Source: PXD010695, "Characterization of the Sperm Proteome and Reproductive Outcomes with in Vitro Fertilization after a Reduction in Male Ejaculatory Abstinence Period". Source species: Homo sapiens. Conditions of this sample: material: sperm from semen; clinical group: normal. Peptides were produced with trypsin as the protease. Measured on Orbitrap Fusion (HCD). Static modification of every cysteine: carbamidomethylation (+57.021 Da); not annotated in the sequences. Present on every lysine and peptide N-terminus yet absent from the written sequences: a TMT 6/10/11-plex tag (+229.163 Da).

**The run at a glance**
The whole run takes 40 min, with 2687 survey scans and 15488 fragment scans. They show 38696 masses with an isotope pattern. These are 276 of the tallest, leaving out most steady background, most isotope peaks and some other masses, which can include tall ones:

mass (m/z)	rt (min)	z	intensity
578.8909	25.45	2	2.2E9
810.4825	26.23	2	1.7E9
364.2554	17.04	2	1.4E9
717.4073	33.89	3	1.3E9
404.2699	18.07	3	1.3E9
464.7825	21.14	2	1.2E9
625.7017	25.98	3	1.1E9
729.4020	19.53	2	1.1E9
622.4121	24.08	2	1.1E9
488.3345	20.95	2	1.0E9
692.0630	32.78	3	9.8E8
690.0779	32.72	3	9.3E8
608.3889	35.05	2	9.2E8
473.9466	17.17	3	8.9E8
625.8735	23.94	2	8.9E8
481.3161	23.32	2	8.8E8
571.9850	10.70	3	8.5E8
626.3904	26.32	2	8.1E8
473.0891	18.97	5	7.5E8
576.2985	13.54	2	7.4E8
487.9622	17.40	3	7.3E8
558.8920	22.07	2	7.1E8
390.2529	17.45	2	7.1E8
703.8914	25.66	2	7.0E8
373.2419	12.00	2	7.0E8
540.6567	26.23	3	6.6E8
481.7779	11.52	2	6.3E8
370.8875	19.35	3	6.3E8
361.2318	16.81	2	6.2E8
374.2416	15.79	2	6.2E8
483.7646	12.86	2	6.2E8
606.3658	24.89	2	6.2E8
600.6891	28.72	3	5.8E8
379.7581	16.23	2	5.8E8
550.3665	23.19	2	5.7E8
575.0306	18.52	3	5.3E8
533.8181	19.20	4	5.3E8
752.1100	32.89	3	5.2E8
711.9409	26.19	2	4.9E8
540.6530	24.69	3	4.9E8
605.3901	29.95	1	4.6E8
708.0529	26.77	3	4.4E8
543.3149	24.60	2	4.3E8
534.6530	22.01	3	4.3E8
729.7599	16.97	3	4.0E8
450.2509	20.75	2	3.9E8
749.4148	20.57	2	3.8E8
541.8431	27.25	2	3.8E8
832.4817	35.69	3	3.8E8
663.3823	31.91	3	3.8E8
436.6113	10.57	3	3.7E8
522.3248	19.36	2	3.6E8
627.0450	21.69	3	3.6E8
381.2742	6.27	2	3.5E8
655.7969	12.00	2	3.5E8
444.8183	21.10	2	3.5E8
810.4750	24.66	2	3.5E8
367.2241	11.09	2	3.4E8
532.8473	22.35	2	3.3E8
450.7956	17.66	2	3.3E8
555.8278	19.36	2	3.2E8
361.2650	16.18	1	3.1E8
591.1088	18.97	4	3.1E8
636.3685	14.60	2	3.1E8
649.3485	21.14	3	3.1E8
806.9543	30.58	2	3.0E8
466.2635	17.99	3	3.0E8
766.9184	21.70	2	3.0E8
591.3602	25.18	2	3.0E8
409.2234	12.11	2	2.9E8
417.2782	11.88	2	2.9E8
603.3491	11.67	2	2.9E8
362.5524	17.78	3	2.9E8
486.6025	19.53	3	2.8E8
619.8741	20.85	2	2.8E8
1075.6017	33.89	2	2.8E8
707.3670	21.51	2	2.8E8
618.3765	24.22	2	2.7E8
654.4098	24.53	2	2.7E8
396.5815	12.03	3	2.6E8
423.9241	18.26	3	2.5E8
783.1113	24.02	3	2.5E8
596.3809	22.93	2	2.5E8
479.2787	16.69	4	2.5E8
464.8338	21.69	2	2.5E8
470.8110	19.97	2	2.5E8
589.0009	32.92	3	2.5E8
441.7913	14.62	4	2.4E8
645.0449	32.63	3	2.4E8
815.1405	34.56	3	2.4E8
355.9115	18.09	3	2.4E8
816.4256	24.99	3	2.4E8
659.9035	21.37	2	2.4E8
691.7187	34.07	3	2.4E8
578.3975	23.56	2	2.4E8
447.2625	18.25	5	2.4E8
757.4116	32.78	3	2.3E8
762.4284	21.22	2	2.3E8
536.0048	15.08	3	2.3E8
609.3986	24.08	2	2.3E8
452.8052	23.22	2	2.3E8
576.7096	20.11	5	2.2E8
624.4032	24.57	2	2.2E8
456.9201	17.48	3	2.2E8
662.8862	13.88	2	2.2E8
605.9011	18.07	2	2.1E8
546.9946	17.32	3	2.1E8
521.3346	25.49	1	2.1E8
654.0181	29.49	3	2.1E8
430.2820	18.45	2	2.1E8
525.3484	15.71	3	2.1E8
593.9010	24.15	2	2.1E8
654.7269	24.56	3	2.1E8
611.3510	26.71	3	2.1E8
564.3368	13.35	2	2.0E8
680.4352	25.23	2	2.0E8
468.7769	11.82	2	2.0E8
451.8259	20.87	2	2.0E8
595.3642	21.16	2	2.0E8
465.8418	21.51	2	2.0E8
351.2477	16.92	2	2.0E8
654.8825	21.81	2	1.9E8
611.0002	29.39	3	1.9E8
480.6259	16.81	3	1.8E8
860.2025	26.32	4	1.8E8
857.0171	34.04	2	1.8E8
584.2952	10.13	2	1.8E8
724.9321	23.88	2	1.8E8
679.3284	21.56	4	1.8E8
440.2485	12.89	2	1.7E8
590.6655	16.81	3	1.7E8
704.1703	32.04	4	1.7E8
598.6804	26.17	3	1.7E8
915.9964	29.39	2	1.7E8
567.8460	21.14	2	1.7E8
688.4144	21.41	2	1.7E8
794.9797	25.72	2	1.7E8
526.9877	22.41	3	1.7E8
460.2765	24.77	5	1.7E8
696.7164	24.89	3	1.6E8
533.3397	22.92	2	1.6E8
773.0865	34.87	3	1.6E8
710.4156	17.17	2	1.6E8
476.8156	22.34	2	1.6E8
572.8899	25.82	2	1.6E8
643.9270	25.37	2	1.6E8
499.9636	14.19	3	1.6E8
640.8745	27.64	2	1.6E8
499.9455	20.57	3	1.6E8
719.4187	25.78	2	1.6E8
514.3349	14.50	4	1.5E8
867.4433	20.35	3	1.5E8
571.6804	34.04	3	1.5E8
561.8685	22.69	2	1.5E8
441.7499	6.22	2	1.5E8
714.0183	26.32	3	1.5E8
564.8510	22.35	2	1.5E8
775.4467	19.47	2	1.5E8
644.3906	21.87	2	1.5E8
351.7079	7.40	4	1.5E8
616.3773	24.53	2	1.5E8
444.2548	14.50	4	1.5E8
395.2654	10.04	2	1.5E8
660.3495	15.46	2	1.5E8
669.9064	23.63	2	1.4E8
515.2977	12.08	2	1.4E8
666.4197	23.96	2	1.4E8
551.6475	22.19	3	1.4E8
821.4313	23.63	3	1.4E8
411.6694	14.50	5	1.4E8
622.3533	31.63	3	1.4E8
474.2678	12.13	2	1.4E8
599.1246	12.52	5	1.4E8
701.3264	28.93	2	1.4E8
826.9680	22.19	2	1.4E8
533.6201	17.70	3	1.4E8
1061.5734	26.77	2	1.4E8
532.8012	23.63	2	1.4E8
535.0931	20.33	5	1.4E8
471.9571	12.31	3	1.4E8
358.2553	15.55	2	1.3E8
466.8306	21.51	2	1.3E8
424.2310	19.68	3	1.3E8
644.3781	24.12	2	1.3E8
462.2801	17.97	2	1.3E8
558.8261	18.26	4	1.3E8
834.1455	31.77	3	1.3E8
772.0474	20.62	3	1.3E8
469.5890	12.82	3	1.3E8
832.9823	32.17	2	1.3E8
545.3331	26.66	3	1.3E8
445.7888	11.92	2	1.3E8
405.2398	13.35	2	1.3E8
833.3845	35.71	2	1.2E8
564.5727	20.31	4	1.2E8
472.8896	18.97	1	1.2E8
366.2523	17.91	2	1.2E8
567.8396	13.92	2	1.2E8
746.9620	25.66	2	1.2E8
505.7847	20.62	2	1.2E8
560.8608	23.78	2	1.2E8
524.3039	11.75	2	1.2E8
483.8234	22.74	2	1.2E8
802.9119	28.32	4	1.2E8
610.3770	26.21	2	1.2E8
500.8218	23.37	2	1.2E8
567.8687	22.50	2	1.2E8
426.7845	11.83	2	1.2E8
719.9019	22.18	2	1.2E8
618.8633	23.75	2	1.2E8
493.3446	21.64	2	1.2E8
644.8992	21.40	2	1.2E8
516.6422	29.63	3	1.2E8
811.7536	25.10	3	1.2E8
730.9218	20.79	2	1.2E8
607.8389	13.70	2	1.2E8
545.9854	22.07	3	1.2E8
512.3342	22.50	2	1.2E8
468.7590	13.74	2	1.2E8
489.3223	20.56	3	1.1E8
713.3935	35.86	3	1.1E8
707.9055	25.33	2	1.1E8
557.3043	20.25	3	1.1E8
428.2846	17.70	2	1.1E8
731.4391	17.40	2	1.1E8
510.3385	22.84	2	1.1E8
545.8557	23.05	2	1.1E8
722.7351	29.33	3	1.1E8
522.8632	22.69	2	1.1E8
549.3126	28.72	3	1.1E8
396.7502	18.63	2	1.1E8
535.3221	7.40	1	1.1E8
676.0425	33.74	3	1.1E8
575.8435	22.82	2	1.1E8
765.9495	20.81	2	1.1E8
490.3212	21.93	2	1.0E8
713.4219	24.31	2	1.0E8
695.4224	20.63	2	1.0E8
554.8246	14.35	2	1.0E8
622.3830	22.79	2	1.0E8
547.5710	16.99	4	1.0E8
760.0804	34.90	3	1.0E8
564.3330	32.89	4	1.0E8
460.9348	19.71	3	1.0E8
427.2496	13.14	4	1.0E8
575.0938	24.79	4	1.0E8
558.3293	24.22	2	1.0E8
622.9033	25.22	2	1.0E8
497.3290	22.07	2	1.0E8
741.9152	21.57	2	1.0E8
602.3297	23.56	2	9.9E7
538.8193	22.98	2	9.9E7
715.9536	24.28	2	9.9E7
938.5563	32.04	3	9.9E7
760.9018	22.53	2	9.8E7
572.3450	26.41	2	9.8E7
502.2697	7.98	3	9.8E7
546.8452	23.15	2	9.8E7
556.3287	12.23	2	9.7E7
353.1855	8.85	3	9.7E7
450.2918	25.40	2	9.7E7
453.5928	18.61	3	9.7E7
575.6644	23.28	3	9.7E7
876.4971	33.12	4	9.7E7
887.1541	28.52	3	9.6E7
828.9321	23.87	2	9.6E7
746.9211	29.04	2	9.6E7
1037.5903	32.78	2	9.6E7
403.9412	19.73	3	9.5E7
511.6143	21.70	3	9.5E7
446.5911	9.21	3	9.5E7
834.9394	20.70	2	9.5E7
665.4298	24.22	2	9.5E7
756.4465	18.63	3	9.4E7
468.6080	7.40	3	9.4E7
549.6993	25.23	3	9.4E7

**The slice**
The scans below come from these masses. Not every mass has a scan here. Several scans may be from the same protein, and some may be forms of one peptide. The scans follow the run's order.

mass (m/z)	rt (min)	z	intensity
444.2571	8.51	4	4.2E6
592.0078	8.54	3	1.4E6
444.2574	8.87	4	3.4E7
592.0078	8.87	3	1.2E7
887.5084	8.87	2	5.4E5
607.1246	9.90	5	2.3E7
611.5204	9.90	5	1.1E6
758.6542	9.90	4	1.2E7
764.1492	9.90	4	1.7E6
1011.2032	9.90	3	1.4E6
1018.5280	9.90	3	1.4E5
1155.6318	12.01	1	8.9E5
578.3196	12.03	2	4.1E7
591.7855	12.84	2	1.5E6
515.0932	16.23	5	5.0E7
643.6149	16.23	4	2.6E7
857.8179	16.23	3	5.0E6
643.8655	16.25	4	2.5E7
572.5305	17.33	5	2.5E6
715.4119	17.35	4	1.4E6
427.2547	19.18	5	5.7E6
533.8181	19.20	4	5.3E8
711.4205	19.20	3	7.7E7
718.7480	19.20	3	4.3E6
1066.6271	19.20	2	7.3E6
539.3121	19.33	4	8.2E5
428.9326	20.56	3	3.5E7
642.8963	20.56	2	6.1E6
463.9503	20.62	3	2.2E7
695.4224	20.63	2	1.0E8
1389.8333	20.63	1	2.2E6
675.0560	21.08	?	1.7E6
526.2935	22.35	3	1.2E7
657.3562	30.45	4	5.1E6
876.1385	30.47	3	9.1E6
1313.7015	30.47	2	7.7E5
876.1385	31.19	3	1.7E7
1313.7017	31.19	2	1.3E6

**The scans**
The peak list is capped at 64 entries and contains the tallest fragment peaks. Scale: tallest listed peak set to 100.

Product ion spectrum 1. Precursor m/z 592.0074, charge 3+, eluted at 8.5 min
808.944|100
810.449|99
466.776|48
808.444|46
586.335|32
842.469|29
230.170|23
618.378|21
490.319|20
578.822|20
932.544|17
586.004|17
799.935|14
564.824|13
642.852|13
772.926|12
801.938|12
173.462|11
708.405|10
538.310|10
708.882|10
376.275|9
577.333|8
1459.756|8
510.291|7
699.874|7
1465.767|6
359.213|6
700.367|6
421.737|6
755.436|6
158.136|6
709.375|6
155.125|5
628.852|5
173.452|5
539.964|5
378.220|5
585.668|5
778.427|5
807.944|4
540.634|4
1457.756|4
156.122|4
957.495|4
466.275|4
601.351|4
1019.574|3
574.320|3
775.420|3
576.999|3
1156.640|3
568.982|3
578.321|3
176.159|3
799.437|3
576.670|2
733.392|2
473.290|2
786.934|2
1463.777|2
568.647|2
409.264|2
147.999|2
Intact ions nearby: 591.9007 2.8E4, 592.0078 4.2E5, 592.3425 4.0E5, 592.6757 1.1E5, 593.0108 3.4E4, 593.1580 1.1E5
Proposed sequence: ETKN(deam)SHQNK
Confidence in the match: confident
Assignments: 230.170 whole tag; 359.213 b(1)+; 376.275 y(1)+; 378.220 y(4)++; 409.264 b(3)++; 421.737 y(5)++; 466.776 b(4)++; 473.290 y(2)-NH3+; 490.319 y(2)+; 510.291 b(5)++; 578.822 b(6)++; 586.004 precursor-H2O+++; 586.335 precursor-NH3+++; 601.351 y(3)-NH3+; 618.378 y(3)+; 642.852 b(7)++; 699.874 b(8)++; 708.405 y(8)++; 755.436 y(4)+; 842.469 y(5)+; 932.544 b(4)+; 957.495 y(6)+; 1019.574 b(5)+; 1156.640 b(6)+

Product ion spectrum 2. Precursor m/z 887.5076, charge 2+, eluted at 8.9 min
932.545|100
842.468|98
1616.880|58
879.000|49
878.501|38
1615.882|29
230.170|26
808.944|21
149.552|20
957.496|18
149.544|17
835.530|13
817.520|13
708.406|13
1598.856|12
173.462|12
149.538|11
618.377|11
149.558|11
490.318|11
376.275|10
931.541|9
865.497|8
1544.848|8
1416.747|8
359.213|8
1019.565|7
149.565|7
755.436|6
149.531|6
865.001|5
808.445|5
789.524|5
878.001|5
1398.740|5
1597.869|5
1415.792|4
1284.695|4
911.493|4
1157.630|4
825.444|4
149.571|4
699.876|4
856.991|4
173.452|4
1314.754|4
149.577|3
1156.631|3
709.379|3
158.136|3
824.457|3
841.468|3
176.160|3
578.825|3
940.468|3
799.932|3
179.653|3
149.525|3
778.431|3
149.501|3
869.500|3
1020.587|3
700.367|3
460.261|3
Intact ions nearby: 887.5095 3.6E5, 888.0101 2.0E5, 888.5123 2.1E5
Same neutral mass as scan 1, at another charge and at about the same time. Shared peaks include that scan's b(8)++, y(1)+, y(2)+, y(3)+, y(4)+, y(5)+, y(6)+ and y(8)++.
Proposed sequence: ETKN(deam)SHQNK
Confidence in the match: confident
Assignments: 230.170 whole tag; 359.213 b(1)+; 376.275 y(1)+; 460.261 b(2)+; 490.318 y(2)+; 578.825 b(6)++; 618.377 y(3)+; 699.876 b(8)++; 708.406 y(8)++; 755.436 y(4)+; 789.524 a(3)+; 817.520 b(3)+; 824.457 y(5)-H2O+; 825.444 y(5)-NH3+; 842.468 y(5)+; 878.501 precursor-H2O++; 879.000 precursor-NH3++; 932.545 b(4)+; 940.468 y(6)-NH3+; 957.496 y(6)+; 1156.631 b(6)+; 1157.630 b(6)+ 13C; 1284.695 b(7)+; 1314.754 y(7)+; 1398.740 b(8)+; 1415.792 y(8)+

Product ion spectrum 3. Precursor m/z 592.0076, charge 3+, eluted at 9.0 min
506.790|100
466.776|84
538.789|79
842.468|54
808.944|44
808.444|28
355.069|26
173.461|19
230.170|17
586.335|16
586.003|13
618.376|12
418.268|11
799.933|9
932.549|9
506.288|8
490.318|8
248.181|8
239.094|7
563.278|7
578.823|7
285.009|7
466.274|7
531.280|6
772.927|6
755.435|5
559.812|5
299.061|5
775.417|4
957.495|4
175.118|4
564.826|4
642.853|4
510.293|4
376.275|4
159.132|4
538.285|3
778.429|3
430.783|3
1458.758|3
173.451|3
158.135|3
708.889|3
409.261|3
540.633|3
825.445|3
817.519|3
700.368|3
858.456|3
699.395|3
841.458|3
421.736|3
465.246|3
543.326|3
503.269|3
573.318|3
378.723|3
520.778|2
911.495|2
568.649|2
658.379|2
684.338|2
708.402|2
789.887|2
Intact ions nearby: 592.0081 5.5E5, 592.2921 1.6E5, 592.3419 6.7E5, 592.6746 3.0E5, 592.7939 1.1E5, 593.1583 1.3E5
The same neutral mass as scan 2, in a different charge state and at about the same time. Shared peaks include that scan's b(6)++, y(1)+, y(2)+, y(3)+, y(4)+, y(5)+, y(6)+ and y(8)++.
Proposed sequence: ETKN(deam)SHQNK
Confidence in the match: confident
Assignments: 230.170 whole tag; 376.275 y(1)+; 409.261 b(3)++; 421.736 y(5)++; 466.776 b(4)++; 490.318 y(2)+; 510.293 b(5)++; 578.823 b(6)++; 586.003 precursor-H2O+++; 586.335 precursor-NH3+++; 618.376 y(3)+; 642.853 b(7)++; 699.395 y(8)-H2O++; 708.402 y(8)++; 755.435 y(4)+; 817.519 b(3)+; 825.445 y(5)-NH3+; 842.468 y(5)+; 932.549 b(4)+; 957.495 y(6)+

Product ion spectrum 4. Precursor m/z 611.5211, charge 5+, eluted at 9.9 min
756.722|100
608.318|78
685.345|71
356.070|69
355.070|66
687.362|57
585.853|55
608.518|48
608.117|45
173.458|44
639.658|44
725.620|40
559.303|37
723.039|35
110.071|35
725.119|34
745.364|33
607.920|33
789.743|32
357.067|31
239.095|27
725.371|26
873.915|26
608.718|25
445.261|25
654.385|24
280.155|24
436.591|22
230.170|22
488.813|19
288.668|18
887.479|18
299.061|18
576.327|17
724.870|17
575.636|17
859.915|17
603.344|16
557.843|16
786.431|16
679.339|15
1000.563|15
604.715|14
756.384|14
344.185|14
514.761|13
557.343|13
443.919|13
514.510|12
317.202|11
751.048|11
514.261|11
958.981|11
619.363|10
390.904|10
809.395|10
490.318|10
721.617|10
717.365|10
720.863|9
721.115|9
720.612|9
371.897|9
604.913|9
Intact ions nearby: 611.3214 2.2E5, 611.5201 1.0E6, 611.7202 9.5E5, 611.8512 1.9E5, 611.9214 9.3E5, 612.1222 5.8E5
Proposed sequence: SQNQVTIHSQDQEHGHKENK with a sodium ion in place of a proton (+21.982 Da); the site is not settled
Confidence in the match: fairly confident
Assignments: 110.071 immonium H; 230.170 whole tag; 317.202 b(1)+; 371.897 y(5)+++; 390.904 y(6)+++; 436.591 y(7)+++; 445.261 b(2)+; 488.813 y(4)++; 490.318 y(2)+; 557.343 y(5)++; 557.843 y(5)++ 13C; 559.303 b(3)+; 585.853 y(6)++; 607.920 precursor-H2O^5; 608.117 precursor-NH3^5; 608.318 precursor-NH3^5 13C; 608.518 precursor-NH3^5 13C2; 608.718 precursor-NH3^5 13C3; 619.363 y(3)+; 639.658 y(12)+++; 654.385 y(7)++; 685.345 y(13)+++; 687.362 b(4)+; 723.039 y(14)+++; 745.364 b(11)++; 756.722 y(15)+++; 786.431 b(5)+; 789.743 y(16)+++; 809.395 b(12)++; 873.915 b(13)++; 887.479 b(6)+; 958.981 y(12)++; 1000.563 b(7)+

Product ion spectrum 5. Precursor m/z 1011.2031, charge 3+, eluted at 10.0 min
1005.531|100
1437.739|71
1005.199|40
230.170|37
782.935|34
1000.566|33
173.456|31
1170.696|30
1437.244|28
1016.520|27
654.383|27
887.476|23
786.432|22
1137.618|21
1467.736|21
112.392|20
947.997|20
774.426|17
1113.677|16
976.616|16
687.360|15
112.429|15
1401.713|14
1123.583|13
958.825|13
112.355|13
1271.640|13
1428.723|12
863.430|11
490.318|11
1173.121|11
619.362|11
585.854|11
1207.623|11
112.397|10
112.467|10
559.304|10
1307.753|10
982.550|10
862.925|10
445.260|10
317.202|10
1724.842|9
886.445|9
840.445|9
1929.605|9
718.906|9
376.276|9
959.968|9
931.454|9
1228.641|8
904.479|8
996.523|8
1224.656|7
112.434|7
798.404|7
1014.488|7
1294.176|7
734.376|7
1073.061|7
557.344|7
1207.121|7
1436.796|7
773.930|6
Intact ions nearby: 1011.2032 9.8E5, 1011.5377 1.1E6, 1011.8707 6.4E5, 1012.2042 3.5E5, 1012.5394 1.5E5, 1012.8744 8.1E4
Compared with scan 4, this peptide measures about 21.98 Da lighter. The peaks in common include that scan's b(5)+, b(6)+, b(7)+, y(2)+, y(3)+, y(5)++, y(6)++ and y(7)++. Shifted by that mass, divided by the ion's charge: scan 4's b(11)++ to 734.376, b(12)++ to 798.404, b(13)++ to 862.925, y(12)++ to 947.997.
Proposed sequence: SQNQVTIHSQDQEHGHKENK
Confidence in the match: confident
Assignments: 230.170 whole tag; 317.202 b(1)+; 376.276 y(1)+; 445.260 b(2)+; 490.318 y(2)+; 557.344 y(5)++; 559.304 b(3)+; 585.854 y(6)++; 619.362 y(3)+; 654.383 y(7)++; 687.360 b(4)+; 718.906 y(8)++; 734.376 b(11)++; 773.930 y(9)-H2O++; 774.426 y(9)-NH3++; 782.935 y(9)++; 786.432 b(5)+; 798.404 b(12)++; 840.445 y(10)++; 862.925 b(13)++; 863.430 b(13)++ 13C; 887.476 b(6)+; 904.479 y(11)++; 931.454 b(14)++; 947.997 y(12)++; 959.968 b(15)++; 976.616 y(4)+; 982.550 b(7)-H2O+; 1000.566 b(7)+; 1005.199 precursor-H2O+++; 1005.531 precursor-NH3+++; 1016.520 y(13)++; 1073.061 y(14)++; 1113.677 y(5)+; 1123.583 y(15)++; 1137.618 b(8)+; 1170.696 y(6)+; 1173.121 y(16)++; 1207.121 b(17)++; 1207.623 b(9)-NH3+; 1224.656 b(9)+; 1228.641 y(17)-NH3++; 1271.640 b(18)++; 1294.176 y(18)++; 1307.753 y(7)+; 1436.796 y(8)+; 1467.736 b(11)+; 1724.842 b(13)+

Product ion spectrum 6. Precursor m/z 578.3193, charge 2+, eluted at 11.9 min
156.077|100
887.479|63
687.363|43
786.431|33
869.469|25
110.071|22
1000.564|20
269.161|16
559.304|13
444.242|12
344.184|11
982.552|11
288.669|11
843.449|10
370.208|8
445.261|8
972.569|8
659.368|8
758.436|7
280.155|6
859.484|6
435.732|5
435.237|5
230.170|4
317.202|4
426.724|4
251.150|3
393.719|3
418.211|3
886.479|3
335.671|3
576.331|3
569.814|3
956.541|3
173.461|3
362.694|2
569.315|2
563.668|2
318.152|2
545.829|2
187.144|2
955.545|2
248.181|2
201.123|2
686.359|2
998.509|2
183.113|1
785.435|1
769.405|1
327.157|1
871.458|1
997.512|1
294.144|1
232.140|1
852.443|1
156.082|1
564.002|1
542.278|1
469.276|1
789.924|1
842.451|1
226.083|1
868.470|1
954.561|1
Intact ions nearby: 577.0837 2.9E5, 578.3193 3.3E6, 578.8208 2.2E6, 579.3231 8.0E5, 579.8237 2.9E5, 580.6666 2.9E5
Compared with scan 5, the neutral mass is about 1875.96 Da lighter. Recurring here: scan 5's b(1)+, b(2)+, b(3)+, b(4)+, b(5)+, b(6)+ and b(7)+.
Proposed sequence: SQNQVTIH
Confidence in the match: confident
Assignments: 110.071 immonium H; 156.077 y(1)+; 183.113 int VT-H2O; 201.123 int VT; 230.170 whole tag; 251.150 y(2)-H2O+; 269.161 y(2)+; 317.202 b(1)+; 370.208 y(3)+; 445.261 b(2)+; 469.276 y(4)+; 542.278 b(3)-NH3+; 559.304 b(3)+; 569.315 precursor-H2O++; 569.814 precursor-H2O++ 13C; 659.368 a(4)+; 687.363 b(4)+; 758.436 a(5)+; 769.405 b(5)-NH3+; 786.431 b(5)+; 859.484 a(6)+; 869.469 b(6)-H2O+; 887.479 b(6)+; 972.569 a(7)+; 982.552 b(7)-H2O+; 1000.564 b(7)+

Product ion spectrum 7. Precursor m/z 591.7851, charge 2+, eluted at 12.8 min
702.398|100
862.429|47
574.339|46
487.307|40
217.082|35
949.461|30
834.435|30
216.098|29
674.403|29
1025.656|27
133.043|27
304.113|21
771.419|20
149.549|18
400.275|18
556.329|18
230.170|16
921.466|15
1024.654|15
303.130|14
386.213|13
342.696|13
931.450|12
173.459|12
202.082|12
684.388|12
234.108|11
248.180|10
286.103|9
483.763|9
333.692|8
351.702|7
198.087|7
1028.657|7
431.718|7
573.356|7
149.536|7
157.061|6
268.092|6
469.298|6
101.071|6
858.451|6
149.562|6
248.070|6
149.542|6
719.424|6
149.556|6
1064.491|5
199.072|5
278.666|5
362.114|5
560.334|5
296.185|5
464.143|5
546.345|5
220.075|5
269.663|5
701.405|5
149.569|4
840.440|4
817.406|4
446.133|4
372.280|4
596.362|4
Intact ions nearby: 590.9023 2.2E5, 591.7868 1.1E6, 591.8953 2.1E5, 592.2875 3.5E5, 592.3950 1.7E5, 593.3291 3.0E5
Proposed sequence: GLSSQCSNT
Confidence in the match: confident
Assignments: 101.071 immonium Q; 133.043 immonium C(cam); 202.082 int SN; 216.098 y(2)-H2O+; 217.082 y(2)-NH3+; 220.075 int CS-CO; 230.170 whole tag; 234.108 y(2)+; 248.070 int CS; 303.130 y(3)-H2O+; 304.113 y(3)-NH3+; 362.114 int CSN; 372.280 a(2)+; 400.275 b(2)+; 464.143 y(4)-NH3+; 469.298 b(3)-H2O+; 487.307 b(3)+; 546.345 a(4)+; 556.329 b(4)-H2O+; 574.339 b(4)+; 674.403 a(5)+; 684.388 b(5)-H2O+; 702.398 b(5)+; 834.435 a(6)+; 862.429 b(6)+; 921.466 a(7)+; 931.450 b(7)-H2O+; 949.461 b(7)+

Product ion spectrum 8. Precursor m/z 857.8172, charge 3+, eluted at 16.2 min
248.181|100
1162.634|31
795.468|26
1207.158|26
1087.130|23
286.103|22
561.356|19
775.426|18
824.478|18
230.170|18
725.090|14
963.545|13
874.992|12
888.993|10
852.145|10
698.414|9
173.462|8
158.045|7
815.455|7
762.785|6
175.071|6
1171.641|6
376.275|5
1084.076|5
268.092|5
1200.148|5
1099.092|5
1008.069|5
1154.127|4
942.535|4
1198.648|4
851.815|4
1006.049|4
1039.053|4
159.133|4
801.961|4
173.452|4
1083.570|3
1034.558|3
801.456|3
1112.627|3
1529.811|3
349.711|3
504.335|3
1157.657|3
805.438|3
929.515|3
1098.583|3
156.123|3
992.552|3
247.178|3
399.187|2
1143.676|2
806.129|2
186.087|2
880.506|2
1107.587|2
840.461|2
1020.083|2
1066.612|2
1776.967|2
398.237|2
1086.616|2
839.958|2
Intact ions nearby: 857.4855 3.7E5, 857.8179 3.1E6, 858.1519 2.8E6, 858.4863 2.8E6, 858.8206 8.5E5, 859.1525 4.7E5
Proposed sequence: GGSKGQLPSGSSQFPHGQK
Confidence in the match: fairly confident
Assignments: 230.170 whole tag; 349.711 y(4)++; 376.275 y(1)+; 398.237 y(5)++; 504.335 y(2)+; 561.356 y(3)+; 698.414 y(4)+; 795.468 y(5)+; 815.455 b(13)++; 851.815 precursor-H2O+++; 852.145 precursor-NH3+++; 888.993 b(14)++; 942.535 y(6)+; 1006.049 b(16)++; 1034.558 b(17)++; 1098.583 b(18)++; 1099.092 b(18)++ 13C; 1776.967 b(14)+

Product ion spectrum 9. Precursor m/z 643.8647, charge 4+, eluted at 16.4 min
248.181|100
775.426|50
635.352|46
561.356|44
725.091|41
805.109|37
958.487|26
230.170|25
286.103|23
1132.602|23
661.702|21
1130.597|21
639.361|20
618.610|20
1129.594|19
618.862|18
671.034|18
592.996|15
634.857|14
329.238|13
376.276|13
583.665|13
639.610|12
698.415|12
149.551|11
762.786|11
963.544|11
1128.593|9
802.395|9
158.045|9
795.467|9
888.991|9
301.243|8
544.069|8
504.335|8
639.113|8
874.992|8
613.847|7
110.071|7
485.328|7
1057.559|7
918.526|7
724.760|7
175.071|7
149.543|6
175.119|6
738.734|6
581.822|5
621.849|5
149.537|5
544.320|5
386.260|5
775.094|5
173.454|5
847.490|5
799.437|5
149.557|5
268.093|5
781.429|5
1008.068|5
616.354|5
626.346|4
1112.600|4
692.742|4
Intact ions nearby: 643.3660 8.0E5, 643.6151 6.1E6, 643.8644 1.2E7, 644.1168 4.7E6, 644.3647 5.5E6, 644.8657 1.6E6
Proposed sequence: GGSKGQLPSGSSQFPHGQK selected as M+1
Confidence in the match: leaning
Assignments: 110.071 immonium H; 230.170 whole tag; 376.276 y(1)+; 504.335 y(2)+; 561.356 y(3)+; 639.113 precursor-H2O++++; 639.361 precursor-NH3++++; 639.610 precursor-NH3++++ 13C; 671.034 b(16)+++; 698.415 y(4)+; 795.467 y(5)+; 888.991 b(14)++

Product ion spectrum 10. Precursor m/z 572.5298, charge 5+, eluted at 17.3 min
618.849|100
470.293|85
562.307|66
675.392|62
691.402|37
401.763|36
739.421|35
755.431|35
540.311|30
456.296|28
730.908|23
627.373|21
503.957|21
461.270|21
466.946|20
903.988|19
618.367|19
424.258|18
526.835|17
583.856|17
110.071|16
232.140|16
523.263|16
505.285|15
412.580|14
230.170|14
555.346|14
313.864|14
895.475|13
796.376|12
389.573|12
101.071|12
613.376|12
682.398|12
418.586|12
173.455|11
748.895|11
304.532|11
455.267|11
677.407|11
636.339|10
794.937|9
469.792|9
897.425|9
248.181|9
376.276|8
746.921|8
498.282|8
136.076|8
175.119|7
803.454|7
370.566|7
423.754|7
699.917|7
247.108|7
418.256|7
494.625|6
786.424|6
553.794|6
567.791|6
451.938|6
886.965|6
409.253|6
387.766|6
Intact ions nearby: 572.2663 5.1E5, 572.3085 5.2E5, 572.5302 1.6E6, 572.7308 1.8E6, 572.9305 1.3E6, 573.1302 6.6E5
Proposed sequence: SKQHLGGSQQLLNYKQEGR
Confidence in the match: confident
Assignments: 101.071 immonium Q; 110.071 immonium H; 136.076 immonium Y; 175.119 y(1)+; 230.170 whole tag; 232.140 y(2)+; 313.864 b(4)+++; 370.566 b(6)+++; 389.573 b(7)+++; 401.763 b(3)++; 418.586 b(8)+++; 423.754 y(5)++; 461.270 b(9)+++; 470.293 b(4)++; 503.957 b(10)+++; 505.285 y(6)++; 526.835 b(5)++; 553.794 y(7)-NH3++; 555.346 b(6)++; 562.307 y(7)++; 583.856 b(7)++; 618.367 b(8)-H2O++; 618.849 y(8)++; 627.373 b(8)++; 675.392 y(9)++; 682.398 b(9)-H2O++; 691.402 b(9)++; 730.908 y(10)-NH3++; 739.421 y(10)++; 746.921 b(10)-NH3++; 755.431 b(10)++; 794.937 y(11)-NH3++; 803.454 y(11)++; 895.475 y(14)-NH3++; 903.988 y(14)++

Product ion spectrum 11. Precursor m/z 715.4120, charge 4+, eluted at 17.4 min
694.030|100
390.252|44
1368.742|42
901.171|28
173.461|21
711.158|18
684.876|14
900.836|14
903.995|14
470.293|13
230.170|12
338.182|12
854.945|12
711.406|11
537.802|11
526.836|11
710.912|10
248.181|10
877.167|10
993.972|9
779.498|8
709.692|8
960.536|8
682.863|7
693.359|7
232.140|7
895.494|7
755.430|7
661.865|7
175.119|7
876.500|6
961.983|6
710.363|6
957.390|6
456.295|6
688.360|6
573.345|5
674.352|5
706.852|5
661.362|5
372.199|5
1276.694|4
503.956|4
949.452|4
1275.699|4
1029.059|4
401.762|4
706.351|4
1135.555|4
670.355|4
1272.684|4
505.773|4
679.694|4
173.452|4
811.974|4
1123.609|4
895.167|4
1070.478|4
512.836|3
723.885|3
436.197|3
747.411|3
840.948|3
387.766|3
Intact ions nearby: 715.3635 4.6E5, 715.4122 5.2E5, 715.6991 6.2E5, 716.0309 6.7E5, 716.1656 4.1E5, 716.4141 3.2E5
Same neutral mass as scan 10, at another charge and at about the same time. Shared peaks include that scan's b(3)++, b(4)++, b(5)++, b(10)++, b(10)+++, y(1)+, y(2)+ and y(14)++.
Proposed sequence: SKQHLGGSQQLLNYKQEGR
Confidence in the match: fairly confident
Assignments: 175.119 y(1)+; 230.170 whole tag; 232.140 y(2)+; 401.762 b(3)++; 470.293 b(4)++; 503.956 b(10)+++; 526.836 b(5)++; 710.912 precursor-H2O++++; 711.158 precursor-NH3++++; 711.406 precursor-NH3++++ 13C; 755.430 b(10)++; 811.974 b(11)++; 876.500 b(17)+++; 903.995 y(14)++; 960.536 y(15)++; 1029.059 y(16)++; 1123.609 y(7)+

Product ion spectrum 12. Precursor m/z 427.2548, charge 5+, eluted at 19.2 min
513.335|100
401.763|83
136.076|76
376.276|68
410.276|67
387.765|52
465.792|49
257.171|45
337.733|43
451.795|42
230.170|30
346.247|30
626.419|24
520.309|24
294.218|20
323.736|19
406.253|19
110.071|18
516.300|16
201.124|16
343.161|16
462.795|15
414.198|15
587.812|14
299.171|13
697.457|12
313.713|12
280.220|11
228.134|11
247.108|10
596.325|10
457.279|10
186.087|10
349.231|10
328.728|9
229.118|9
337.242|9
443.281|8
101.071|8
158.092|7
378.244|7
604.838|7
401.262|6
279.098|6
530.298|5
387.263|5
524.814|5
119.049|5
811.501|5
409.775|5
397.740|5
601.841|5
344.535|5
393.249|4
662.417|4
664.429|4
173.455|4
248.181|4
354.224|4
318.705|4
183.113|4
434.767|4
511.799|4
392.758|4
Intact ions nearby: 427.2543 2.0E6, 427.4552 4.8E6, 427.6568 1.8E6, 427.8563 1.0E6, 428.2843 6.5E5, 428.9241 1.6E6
Proposed sequence: KSQQYDLNALHK
Confidence in the match: confident
Assignments: 101.071 immonium Q; 110.071 immonium H; 136.076 immonium Y; 158.092 int NA-CO; 186.087 int NA; 201.124 int DL-CO; 228.134 int LN; 229.118 int DL; 230.170 whole tag; 257.171 y(2)++; 279.098 int YD; 294.218 b(1)++; 299.171 int LNA; 313.713 y(3)++; 328.728 b(2)-H2O++; 337.733 b(2)++; 343.161 int DLN; 349.231 y(4)++; 376.276 y(1)+; 392.758 b(3)-H2O++; 393.249 b(3)-NH3++; 397.740 y(5)-NH3++; 401.763 b(3)++; 406.253 y(5)++; 414.198 int DLNA; 457.279 b(4)-NH3++; 462.795 y(6)++; 465.792 b(4)++; 511.799 y(7)-NH3++; 513.335 y(2)+; 520.309 y(7)++; 596.325 b(6)-NH3++; 601.841 y(8)++; 604.838 b(6)++; 626.419 y(3)+; 697.457 y(4)+; 811.501 y(5)+

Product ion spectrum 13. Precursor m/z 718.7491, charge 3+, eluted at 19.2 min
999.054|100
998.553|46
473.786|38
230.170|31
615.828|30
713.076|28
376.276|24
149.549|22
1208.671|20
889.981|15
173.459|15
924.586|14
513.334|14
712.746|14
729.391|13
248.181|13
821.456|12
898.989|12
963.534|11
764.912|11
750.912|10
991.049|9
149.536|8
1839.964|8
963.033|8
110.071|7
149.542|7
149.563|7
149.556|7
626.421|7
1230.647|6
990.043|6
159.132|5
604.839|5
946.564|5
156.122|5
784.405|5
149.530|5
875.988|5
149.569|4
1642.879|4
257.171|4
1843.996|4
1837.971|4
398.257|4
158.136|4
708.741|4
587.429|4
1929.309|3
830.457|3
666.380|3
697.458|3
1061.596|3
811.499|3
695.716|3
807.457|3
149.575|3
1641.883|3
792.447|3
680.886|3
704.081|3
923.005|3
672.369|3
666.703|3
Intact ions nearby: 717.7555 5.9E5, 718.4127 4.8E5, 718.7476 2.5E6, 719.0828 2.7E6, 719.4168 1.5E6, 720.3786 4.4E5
Against scan 12, the neutral mass is about 21.99 Da heavier. The peaks in common include that scan's y(1)+, y(2)+, y(2)++, y(3)+, y(4)+ and y(5)+. Shifted by that mass, divided by the ion's charge: that scan's b(6)++ to 615.828.
Proposed sequence: KSQQYDLNALHK, carrying a sodium ion in place of a proton (+21.982 Da) at an undetermined site
Confidence in the match: fairly confident
Assignments: 110.071 immonium H; 230.170 whole tag; 257.171 y(2)++; 376.276 y(1)+; 513.334 y(2)+; 587.429 b(1)+; 615.828 b(6)++; 626.421 y(3)+; 672.369 b(7)++; 697.458 y(4)+; 712.746 precursor-H2O+++; 713.076 precursor-NH3+++; 729.391 b(8)++; 764.912 b(9)++; 784.405 y(11)++; 811.499 y(5)+; 821.456 b(10)++; 889.981 b(11)++; 924.586 y(6)+; 1061.596 y(7)+; 1230.647 b(6)+; 1641.883 b(10)+; 1642.879 b(10)+ 13C

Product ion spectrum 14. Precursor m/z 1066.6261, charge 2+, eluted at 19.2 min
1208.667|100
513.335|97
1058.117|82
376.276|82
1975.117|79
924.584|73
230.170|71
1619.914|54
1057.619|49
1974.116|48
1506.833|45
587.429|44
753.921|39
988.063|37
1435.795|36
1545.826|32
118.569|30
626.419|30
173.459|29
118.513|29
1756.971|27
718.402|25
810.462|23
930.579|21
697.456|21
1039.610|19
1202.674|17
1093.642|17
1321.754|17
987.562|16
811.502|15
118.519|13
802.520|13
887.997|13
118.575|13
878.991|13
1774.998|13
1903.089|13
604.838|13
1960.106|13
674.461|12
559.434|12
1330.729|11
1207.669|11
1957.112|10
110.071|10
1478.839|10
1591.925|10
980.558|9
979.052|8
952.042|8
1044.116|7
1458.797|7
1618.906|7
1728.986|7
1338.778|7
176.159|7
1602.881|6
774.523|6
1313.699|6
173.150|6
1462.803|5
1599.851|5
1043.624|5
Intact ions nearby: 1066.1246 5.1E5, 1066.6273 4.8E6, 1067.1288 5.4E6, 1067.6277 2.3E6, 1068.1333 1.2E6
The same neutral mass as scan 12, at another charge and at about the same time. Shared peaks include scan 12's b(6)++, y(1)+, y(2)+, y(3)+, y(4)+ and y(5)+.
Proposed sequence: KSQQYDLNALHK
Confidence in the match: confident
Assignments: 110.071 immonium H; 230.170 whole tag; 376.276 y(1)+; 513.335 y(2)+; 559.434 a(1)+; 587.429 b(1)+; 604.838 b(6)++; 626.419 y(3)+; 674.461 b(2)+; 697.456 y(4)+; 718.402 b(8)++; 753.921 b(9)++; 774.523 a(3)+; 802.520 b(3)+; 810.462 b(10)++; 811.502 y(5)+; 878.991 b(11)++; 924.584 y(6)+; 930.579 b(4)+; 1039.610 y(7)+; 1057.619 precursor-H2O++; 1058.117 precursor-NH3++; 1093.642 b(5)+; 1202.674 y(8)+; 1208.667 b(6)+; 1313.699 y(9)-NH3+; 1321.754 b(7)+; 1330.729 y(9)+; 1435.795 b(8)+; 1458.797 y(10)+; 1478.839 a(9)+; 1506.833 b(9)+; 1545.826 y(11)+; 1591.925 a(10)+; 1602.881 b(10)-NH3+; 1619.914 b(10)+; 1728.986 a(11)+; 1756.971 b(11)+

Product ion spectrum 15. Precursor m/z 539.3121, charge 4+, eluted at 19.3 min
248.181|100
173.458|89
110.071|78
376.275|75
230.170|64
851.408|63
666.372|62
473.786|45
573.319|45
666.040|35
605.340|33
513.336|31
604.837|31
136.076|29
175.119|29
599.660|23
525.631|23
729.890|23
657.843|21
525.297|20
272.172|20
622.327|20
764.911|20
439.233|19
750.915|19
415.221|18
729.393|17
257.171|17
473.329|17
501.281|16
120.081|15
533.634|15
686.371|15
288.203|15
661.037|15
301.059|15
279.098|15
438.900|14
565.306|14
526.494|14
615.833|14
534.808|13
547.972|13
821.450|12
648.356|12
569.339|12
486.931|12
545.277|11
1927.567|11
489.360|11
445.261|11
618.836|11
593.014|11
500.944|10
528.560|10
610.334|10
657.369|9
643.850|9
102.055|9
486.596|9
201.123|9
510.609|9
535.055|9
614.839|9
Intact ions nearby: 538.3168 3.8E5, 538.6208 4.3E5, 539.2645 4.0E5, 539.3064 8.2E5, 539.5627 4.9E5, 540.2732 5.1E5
The same neutral mass and time as scan 13, whose b(6)++, b(8)++, b(9)++, b(10)++, y(2)+ and y(2)++ recur. So this is probably the same peptide, though this scan can't settle it alone.
Proposed sequence: none found

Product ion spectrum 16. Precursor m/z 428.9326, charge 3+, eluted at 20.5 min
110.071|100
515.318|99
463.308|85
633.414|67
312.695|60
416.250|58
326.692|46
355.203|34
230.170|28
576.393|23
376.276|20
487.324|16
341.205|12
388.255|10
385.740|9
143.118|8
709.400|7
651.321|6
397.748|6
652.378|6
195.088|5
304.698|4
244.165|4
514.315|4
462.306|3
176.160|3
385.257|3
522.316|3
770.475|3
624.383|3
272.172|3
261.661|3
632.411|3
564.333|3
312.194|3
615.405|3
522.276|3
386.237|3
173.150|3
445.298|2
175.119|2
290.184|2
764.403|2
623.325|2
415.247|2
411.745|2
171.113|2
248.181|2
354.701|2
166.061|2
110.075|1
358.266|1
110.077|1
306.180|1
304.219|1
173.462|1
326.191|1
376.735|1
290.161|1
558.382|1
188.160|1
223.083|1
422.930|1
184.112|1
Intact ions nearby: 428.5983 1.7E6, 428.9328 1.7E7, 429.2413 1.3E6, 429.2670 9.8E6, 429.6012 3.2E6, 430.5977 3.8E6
Proposed sequence: WVHGLSK
Confidence in the match: confident
Assignments: 110.071 immonium H; 143.118 int GL-CO; 171.113 int GL; 195.088 int HG; 230.170 whole tag; 326.692 b(3)++; 355.203 b(4)++; 358.266 y(1)-H2O+; 376.276 y(1)+; 376.735 y(5)-H2O++; 385.740 y(5)++; 388.255 a(1)+; 411.745 b(5)++; 416.250 b(1)+; 422.930 precursor-H2O+++; 445.298 y(2)-H2O+; 463.308 y(2)+; 487.324 a(2)+; 515.318 b(2)+; 558.382 y(3)-H2O+; 576.393 y(3)+; 615.405 y(4)-H2O+; 624.383 a(3)+; 633.414 y(4)+; 652.378 b(3)+; 709.400 b(4)+; 770.475 y(5)+

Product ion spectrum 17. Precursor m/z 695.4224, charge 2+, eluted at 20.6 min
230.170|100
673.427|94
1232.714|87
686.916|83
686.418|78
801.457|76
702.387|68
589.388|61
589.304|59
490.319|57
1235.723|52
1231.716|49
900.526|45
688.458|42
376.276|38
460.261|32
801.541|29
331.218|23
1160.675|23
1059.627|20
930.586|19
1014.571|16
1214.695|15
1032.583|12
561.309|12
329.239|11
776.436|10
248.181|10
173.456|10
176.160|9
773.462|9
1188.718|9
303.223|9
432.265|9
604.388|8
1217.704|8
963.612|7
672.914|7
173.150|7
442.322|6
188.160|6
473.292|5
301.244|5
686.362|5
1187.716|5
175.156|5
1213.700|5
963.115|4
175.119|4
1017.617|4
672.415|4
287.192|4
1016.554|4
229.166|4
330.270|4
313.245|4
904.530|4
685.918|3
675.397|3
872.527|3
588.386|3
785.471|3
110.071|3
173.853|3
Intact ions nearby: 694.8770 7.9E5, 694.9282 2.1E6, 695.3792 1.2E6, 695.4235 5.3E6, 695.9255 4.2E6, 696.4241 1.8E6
Proposed sequence: TEELVVNK
Confidence in the match: confident
Assignments: 230.170 whole tag; 303.223 a(1)+; 331.218 b(1)+; 376.276 y(1)+; 432.265 a(2)+; 460.261 b(2)+; 473.292 y(2)-NH3+; 490.319 y(2)+; 561.309 a(3)+; 589.304 b(3)+; 589.388 y(3)+; 686.418 precursor-H2O++; 686.916 precursor-H2O++ 13C; 688.458 y(4)+; 702.387 b(4)+; 773.462 a(5)+; 801.457 b(5)+; 801.541 y(5)+; 872.527 a(6)+; 900.526 b(6)+; 930.586 y(6)+; 1014.571 b(7)+; 1059.627 y(7)+

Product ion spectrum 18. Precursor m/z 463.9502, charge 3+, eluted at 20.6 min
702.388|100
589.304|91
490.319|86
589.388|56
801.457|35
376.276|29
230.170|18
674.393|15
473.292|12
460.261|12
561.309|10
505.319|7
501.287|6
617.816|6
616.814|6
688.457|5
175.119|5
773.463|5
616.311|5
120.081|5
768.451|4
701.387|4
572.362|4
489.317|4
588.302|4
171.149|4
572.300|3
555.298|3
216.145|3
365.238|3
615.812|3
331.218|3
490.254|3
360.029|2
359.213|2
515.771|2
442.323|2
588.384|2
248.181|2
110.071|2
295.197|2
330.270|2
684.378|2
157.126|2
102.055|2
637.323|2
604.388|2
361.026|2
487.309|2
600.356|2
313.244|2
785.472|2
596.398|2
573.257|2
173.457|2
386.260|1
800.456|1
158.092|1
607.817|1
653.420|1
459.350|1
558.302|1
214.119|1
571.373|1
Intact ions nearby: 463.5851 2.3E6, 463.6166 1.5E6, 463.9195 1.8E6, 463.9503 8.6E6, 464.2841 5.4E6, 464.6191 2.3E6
Same neutral mass as scan 17, at another charge and at about the same time. Recurring here: scan 17's b(2)+, b(3)+, b(4)+, b(5)+, y(1)+, y(2)+, y(3)+ and y(4)+.
Proposed sequence: TEELVVNK
Confidence in the match: confident
Assignments: 102.055 immonium E; 214.119 int VN; 230.170 whole tag; 295.197 y(3)++; 331.218 b(1)+; 376.276 y(1)+; 460.261 b(2)+; 473.292 y(2)-NH3+; 490.319 y(2)+; 561.309 a(3)+; 571.373 y(3)-H2O+; 572.362 y(3)-NH3+; 589.304 b(3)+; 589.388 y(3)+; 674.393 a(4)+; 684.378 b(4)-H2O+; 688.457 y(4)+; 702.388 b(4)+; 773.463 a(5)+; 801.457 b(5)+

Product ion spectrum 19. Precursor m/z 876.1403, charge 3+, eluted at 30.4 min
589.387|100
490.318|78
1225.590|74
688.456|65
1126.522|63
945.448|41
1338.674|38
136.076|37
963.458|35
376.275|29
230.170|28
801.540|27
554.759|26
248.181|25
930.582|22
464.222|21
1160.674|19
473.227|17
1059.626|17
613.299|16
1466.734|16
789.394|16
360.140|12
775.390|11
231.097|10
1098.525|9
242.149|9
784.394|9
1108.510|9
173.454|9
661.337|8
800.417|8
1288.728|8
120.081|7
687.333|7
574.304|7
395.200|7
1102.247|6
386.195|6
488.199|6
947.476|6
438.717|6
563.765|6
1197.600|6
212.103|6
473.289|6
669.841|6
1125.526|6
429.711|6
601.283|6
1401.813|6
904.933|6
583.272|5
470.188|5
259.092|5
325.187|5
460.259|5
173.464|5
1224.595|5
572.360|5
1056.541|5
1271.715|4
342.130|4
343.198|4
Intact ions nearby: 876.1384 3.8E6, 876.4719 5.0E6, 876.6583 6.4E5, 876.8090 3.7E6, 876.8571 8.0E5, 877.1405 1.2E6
Against scan 17, this peptide measures about 1236.57 Da heavier. Shared peaks include that scan's y(1)+, y(2)+, y(3)+, y(4)+, y(5)+, y(6)+ and y(7)+.
Proposed sequence: TQ(deam)GGSQSSYVLQTEELVVNK
Confidence in the match: confident
Assignments: 136.076 immonium Y; 230.170 whole tag; 231.097 int TE; 242.149 int LQ; 259.092 int EE; 325.187 int LQT-H2O; 342.130 int TEE-H2O; 343.198 int LQT; 360.140 int TEE; 376.275 y(1)+; 460.259 b(2)+; 473.227 int TEEL; 473.289 y(2)-NH3+; 488.199 int QTEE; 490.318 y(2)+; 572.360 y(3)-NH3+; 574.304 b(4)+; 589.387 y(3)+; 661.337 b(5)+; 688.456 y(4)+; 789.394 b(6)+; 801.540 y(5)+; 930.582 y(6)+; 945.448 b(8)-H2O+; 963.458 b(8)+; 1059.626 y(7)+; 1098.525 a(9)+; 1108.510 b(9)-H2O+; 1126.522 b(9)+; 1160.674 y(8)+; 1197.600 a(10)+; 1225.590 b(10)+; 1271.715 y(9)-NH3+; 1288.728 y(9)+; 1338.674 b(11)+; 1401.813 y(10)+; 1466.734 b(12)+

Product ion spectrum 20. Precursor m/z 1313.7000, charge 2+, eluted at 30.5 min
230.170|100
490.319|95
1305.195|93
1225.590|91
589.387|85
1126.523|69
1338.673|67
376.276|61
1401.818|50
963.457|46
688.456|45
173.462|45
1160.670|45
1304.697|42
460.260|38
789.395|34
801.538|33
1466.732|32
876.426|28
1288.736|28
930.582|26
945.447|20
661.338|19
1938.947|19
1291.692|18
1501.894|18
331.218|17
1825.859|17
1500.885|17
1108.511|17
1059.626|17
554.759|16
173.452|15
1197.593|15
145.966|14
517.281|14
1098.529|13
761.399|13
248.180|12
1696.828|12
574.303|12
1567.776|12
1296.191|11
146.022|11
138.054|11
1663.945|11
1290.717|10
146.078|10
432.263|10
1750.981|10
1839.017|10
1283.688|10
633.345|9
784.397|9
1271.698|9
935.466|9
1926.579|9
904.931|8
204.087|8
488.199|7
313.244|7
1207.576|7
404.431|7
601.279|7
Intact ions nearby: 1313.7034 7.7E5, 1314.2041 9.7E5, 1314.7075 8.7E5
Same neutral mass as scan 19, at another charge and at about the same time. Shared peaks include scan 19's y(3)+, y(4)+, y(5)+, y(6)+, y(7)+, y(8)+, y(9)+ and y(10)+.
Proposed sequence: TQ(deam)GGSQSSYVLQTEELVVNK
Confidence in the match: confident
Assignments: 230.170 whole tag; 331.218 b(1)+; 376.276 y(1)+; 432.263 a(2)+; 460.260 b(2)+; 488.199 int QTEE; 490.319 y(2)+; 517.281 b(3)+; 574.303 b(4)+; 589.387 y(3)+; 633.345 a(5)+; 661.338 b(5)+; 688.456 y(4)+; 761.399 a(6)+; 789.395 b(6)+; 801.538 y(5)+; 876.426 b(7)+; 930.582 y(6)+; 935.466 a(8)+; 945.447 b(8)-H2O+; 963.457 b(8)+; 1059.626 y(7)+; 1098.529 a(9)+; 1108.511 b(9)-H2O+; 1126.523 b(9)+; 1160.670 y(8)+; 1197.593 a(10)+; 1207.576 b(10)-H2O+; 1225.590 b(10)+; 1271.698 y(9)-NH3+; 1288.736 y(9)+; 1304.697 precursor-H2O++; 1305.195 precursor-NH3++; 1338.673 b(11)+; 1401.818 y(10)+; 1466.732 b(12)+; 1500.885 y(11)+; 1501.894 y(11)+ 13C; 1567.776 b(13)+; 1663.945 y(12)+; 1696.828 b(14)+; 1750.981 y(13)+; 1825.859 b(15)+; 1938.947 b(16)+

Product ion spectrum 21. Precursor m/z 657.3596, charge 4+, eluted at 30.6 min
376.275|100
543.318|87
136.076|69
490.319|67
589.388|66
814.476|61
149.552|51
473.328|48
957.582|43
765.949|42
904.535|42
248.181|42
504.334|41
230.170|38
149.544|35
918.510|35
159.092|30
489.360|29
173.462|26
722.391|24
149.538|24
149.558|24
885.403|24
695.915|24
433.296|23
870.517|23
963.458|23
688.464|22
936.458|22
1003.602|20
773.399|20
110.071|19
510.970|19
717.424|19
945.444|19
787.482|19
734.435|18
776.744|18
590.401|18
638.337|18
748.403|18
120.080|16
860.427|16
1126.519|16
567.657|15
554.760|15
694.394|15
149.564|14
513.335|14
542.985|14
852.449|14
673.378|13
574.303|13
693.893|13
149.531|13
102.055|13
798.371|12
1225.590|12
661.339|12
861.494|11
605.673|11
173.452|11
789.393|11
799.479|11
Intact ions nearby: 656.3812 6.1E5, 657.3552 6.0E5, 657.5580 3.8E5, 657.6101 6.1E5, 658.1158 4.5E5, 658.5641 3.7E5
The same neutral mass as scan 19, in a different charge state and at about the same time. The peaks in common include scan 19's b(5)+, b(6)+, b(8)+, b(9)+, b(10)+, y(1)+, y(2)+ and y(3)+.
Proposed sequence: TQ(deam)GGSQSSYVLQTEELVVNK
Confidence in the match: fairly confident
Assignments: 102.055 immonium E; 136.076 immonium Y; 230.170 whole tag; 376.275 y(1)+; 490.319 y(2)+; 574.303 b(4)+; 589.388 y(3)+; 661.339 b(5)+; 789.393 b(6)+; 945.444 b(8)-H2O+; 963.458 b(8)+; 1126.519 b(9)+; 1225.590 b(10)+

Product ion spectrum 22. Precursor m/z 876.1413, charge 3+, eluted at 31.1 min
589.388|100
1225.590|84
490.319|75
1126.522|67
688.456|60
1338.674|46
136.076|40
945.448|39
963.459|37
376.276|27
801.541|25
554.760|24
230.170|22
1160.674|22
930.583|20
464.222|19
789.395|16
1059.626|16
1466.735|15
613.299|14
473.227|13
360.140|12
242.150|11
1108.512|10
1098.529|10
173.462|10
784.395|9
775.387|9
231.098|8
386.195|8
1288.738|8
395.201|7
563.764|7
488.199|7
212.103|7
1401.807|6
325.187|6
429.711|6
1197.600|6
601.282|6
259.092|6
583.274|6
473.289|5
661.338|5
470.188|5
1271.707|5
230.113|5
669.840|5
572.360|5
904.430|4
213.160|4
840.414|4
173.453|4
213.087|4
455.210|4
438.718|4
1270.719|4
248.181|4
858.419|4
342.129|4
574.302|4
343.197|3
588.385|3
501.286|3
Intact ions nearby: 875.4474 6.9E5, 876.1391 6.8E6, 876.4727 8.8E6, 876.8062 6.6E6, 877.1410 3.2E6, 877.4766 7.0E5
Same precursor as scan 19. Recurring here: scan 19's y(3)+, y(4)+, y(5)+, y(6)+, y(7)+, y(8)+, y(9)+ and y(10)+.
Proposed sequence: TQ(deam)GGSQSSYVLQTEELVVNK
Confidence in the match: fairly confident
Assignments: 136.076 immonium Y; 212.103 int QT-H2O; 213.087 int TE-H2O; 213.160 int VL; 230.113 int QT; 230.170 whole tag; 231.098 int TE; 242.150 int LQ; 259.092 int EE; 325.187 int LQT-H2O; 342.129 int TEE-H2O; 343.197 int LQT; 360.140 int TEE; 376.276 y(1)+; 473.227 int TEEL; 473.289 y(2)-NH3+; 488.199 int QTEE; 490.319 y(2)+; 572.360 y(3)-NH3+; 574.302 b(4)+; 589.388 y(3)+; 661.338 b(5)+; 688.456 y(4)+; 789.395 b(6)+; 801.541 y(5)+; 858.419 b(7)-H2O+; 930.583 y(6)+; 945.448 b(8)-H2O+; 963.459 b(8)+; 1059.626 y(7)+; 1098.529 a(9)+; 1108.512 b(9)-H2O+; 1126.522 b(9)+; 1160.674 y(8)+; 1197.600 a(10)+; 1225.590 b(10)+; 1270.719 y(9)-H2O+; 1271.707 y(9)-NH3+; 1288.738 y(9)+; 1338.674 b(11)+; 1401.807 y(10)+; 1466.735 b(12)+

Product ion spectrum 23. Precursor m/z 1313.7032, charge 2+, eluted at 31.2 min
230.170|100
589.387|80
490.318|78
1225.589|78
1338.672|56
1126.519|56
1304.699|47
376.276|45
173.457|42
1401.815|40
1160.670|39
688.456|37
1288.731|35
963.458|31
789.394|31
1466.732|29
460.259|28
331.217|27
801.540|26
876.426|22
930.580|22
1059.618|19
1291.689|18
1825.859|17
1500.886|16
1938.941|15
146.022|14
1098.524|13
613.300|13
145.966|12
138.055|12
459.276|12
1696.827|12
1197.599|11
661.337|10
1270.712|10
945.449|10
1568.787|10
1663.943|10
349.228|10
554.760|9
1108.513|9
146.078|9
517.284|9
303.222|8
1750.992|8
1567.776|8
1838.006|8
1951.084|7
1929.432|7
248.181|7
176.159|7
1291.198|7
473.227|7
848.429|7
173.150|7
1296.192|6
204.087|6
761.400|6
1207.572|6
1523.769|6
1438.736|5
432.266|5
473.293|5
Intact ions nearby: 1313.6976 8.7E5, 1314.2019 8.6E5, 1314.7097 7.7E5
The same precursor as scan 20. Recurring here: that scan's y(6)+, y(7)+, y(8)+, y(9)+, y(10)+, y(11)+, y(12)+ and y(13)+.
Proposed sequence: TQ(deam)GGSQSSYVLQTEELVVNK
Confidence in the match: confident
Assignments: 230.170 whole tag; 303.222 a(1)+; 331.217 b(1)+; 376.276 y(1)+; 432.266 a(2)+; 460.259 b(2)+; 473.227 int TEEL; 473.293 y(2)-NH3+; 490.318 y(2)+; 517.284 b(3)+; 589.387 y(3)+; 661.337 b(5)+; 688.456 y(4)+; 761.400 a(6)+; 789.394 b(6)+; 801.540 y(5)+; 848.429 a(7)+; 876.426 b(7)+; 930.580 y(6)+; 945.449 b(8)-H2O+; 963.458 b(8)+; 1059.618 y(7)+; 1098.524 a(9)+; 1108.513 b(9)-H2O+; 1126.519 b(9)+; 1160.670 y(8)+; 1197.599 a(10)+; 1207.572 b(10)-H2O+; 1225.589 b(10)+; 1270.712 y(9)-H2O+; 1288.731 y(9)+; 1304.699 precursor-H2O++; 1338.672 b(11)+; 1401.815 y(10)+; 1438.736 a(12)+; 1466.732 b(12)+; 1500.886 y(11)+; 1567.776 b(13)+; 1568.787 b(13)+ 13C; 1663.943 y(12)+; 1696.827 b(14)+; 1750.992 y(13)+; 1825.859 b(15)+; 1838.006 y(14)+; 1938.941 b(16)+

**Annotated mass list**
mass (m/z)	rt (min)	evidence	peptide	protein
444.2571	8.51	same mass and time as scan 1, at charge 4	ETKN(deam)SHQNK	SEMG2 (or a close relative)
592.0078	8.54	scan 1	ETKN(deam)SHQNK	SEMG2 (or a close relative)
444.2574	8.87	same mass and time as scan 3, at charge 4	ETKN(deam)SHQNK	SEMG2 (or a close relative)
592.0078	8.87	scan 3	ETKN(deam)SHQNK	SEMG2 (or a close relative)
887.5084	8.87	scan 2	ETKN(deam)SHQNK	SEMG2 (or a close relative)
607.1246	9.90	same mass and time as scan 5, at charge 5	SQNQVTIHSQDQEHGHKENK	SEMG2
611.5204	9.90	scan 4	SQNQVTIHSQDQEHGHKENK plus a sodium ion in place of a proton (+21.982 Da), site not determined	SEMG2
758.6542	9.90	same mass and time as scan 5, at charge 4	SQNQVTIHSQDQEHGHKENK	SEMG2
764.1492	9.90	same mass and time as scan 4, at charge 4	SQNQVTIHSQDQEHGHKENK, carrying a sodium ion in place of a proton (+21.982 Da) at an undetermined site	SEMG2
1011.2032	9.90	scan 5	SQNQVTIHSQDQEHGHKENK	SEMG2
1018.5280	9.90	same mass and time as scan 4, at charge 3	SQNQVTIHSQDQEHGHKENK with a sodium ion in place of a proton (+21.982 Da); the site is not settled	SEMG2
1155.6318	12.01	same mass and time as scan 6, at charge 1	SQNQVTIH	SEMG2
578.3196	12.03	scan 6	SQNQVTIH	SEMG2
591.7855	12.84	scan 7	GLSSQCSNT	SEMG2
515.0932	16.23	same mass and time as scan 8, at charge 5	GGSKGQLPSGSSQFPHGQK	SEMG2
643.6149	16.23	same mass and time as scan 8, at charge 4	GGSKGQLPSGSSQFPHGQK	SEMG2
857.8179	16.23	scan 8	GGSKGQLPSGSSQFPHGQK	SEMG2
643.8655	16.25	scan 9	GGSKGQLPSGSSQFPHGQK selected as M+1 (uncertain)	SEMG2, if the peptide is right
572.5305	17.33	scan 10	SKQHLGGSQQLLNYKQEGR	SEMG2
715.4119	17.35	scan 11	SKQHLGGSQQLLNYKQEGR	SEMG2
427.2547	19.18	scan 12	KSQQYDLNALHK	SEMG2 (or a close relative)
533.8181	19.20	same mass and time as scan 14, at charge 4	KSQQYDLNALHK	SEMG2 (or a close relative)
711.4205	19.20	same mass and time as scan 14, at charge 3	KSQQYDLNALHK	SEMG2 (or a close relative)
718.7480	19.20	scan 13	KSQQYDLNALHK plus a sodium ion in place of a proton (+21.982 Da), site not determined	SEMG2 (or a close relative)
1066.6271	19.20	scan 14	KSQQYDLNALHK	SEMG2 (or a close relative)
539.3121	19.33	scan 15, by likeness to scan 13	KSQQYDLNALHK plus a sodium ion in place of a proton (+21.982 Da), site not determined	SEMG2 (or a close relative)
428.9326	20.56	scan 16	WVHGLSK	SEMG2 (or a close relative)
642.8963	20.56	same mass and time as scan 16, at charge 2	WVHGLSK	SEMG2 (or a close relative)
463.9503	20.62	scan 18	TEELVVNK	SEMG2
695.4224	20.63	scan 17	TEELVVNK	SEMG2
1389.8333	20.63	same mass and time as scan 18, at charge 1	TEELVVNK	SEMG2
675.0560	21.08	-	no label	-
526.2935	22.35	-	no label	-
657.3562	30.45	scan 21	TQ(deam)GGSQSSYVLQTEELVVNK	SEMG2
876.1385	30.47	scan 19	TQ(deam)GGSQSSYVLQTEELVVNK	SEMG2
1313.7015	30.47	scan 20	TQ(deam)GGSQSSYVLQTEELVVNK	SEMG2
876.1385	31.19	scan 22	TQ(deam)GGSQSSYVLQTEELVVNK	SEMG2
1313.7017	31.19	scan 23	TQ(deam)GGSQSSYVLQTEELVVNK	SEMG2

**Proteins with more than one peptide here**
- Scans 1, 2, 3, 4, 5, 6, 7, 8, 10, 11, 12, 13, 14, 16, 17, 18, 19, 20, 21, 22 and 23: 10 peptides of Semenogelin-2 (SEMG2, Q02383). These scans cover residues 26-44, 81-92, 96-114, 154-162, 167-173, 186-205, 209-217 and 326-345 of its 582 residues. 3 of the peptides could also come from a close relative. Scan 9 may belong here too.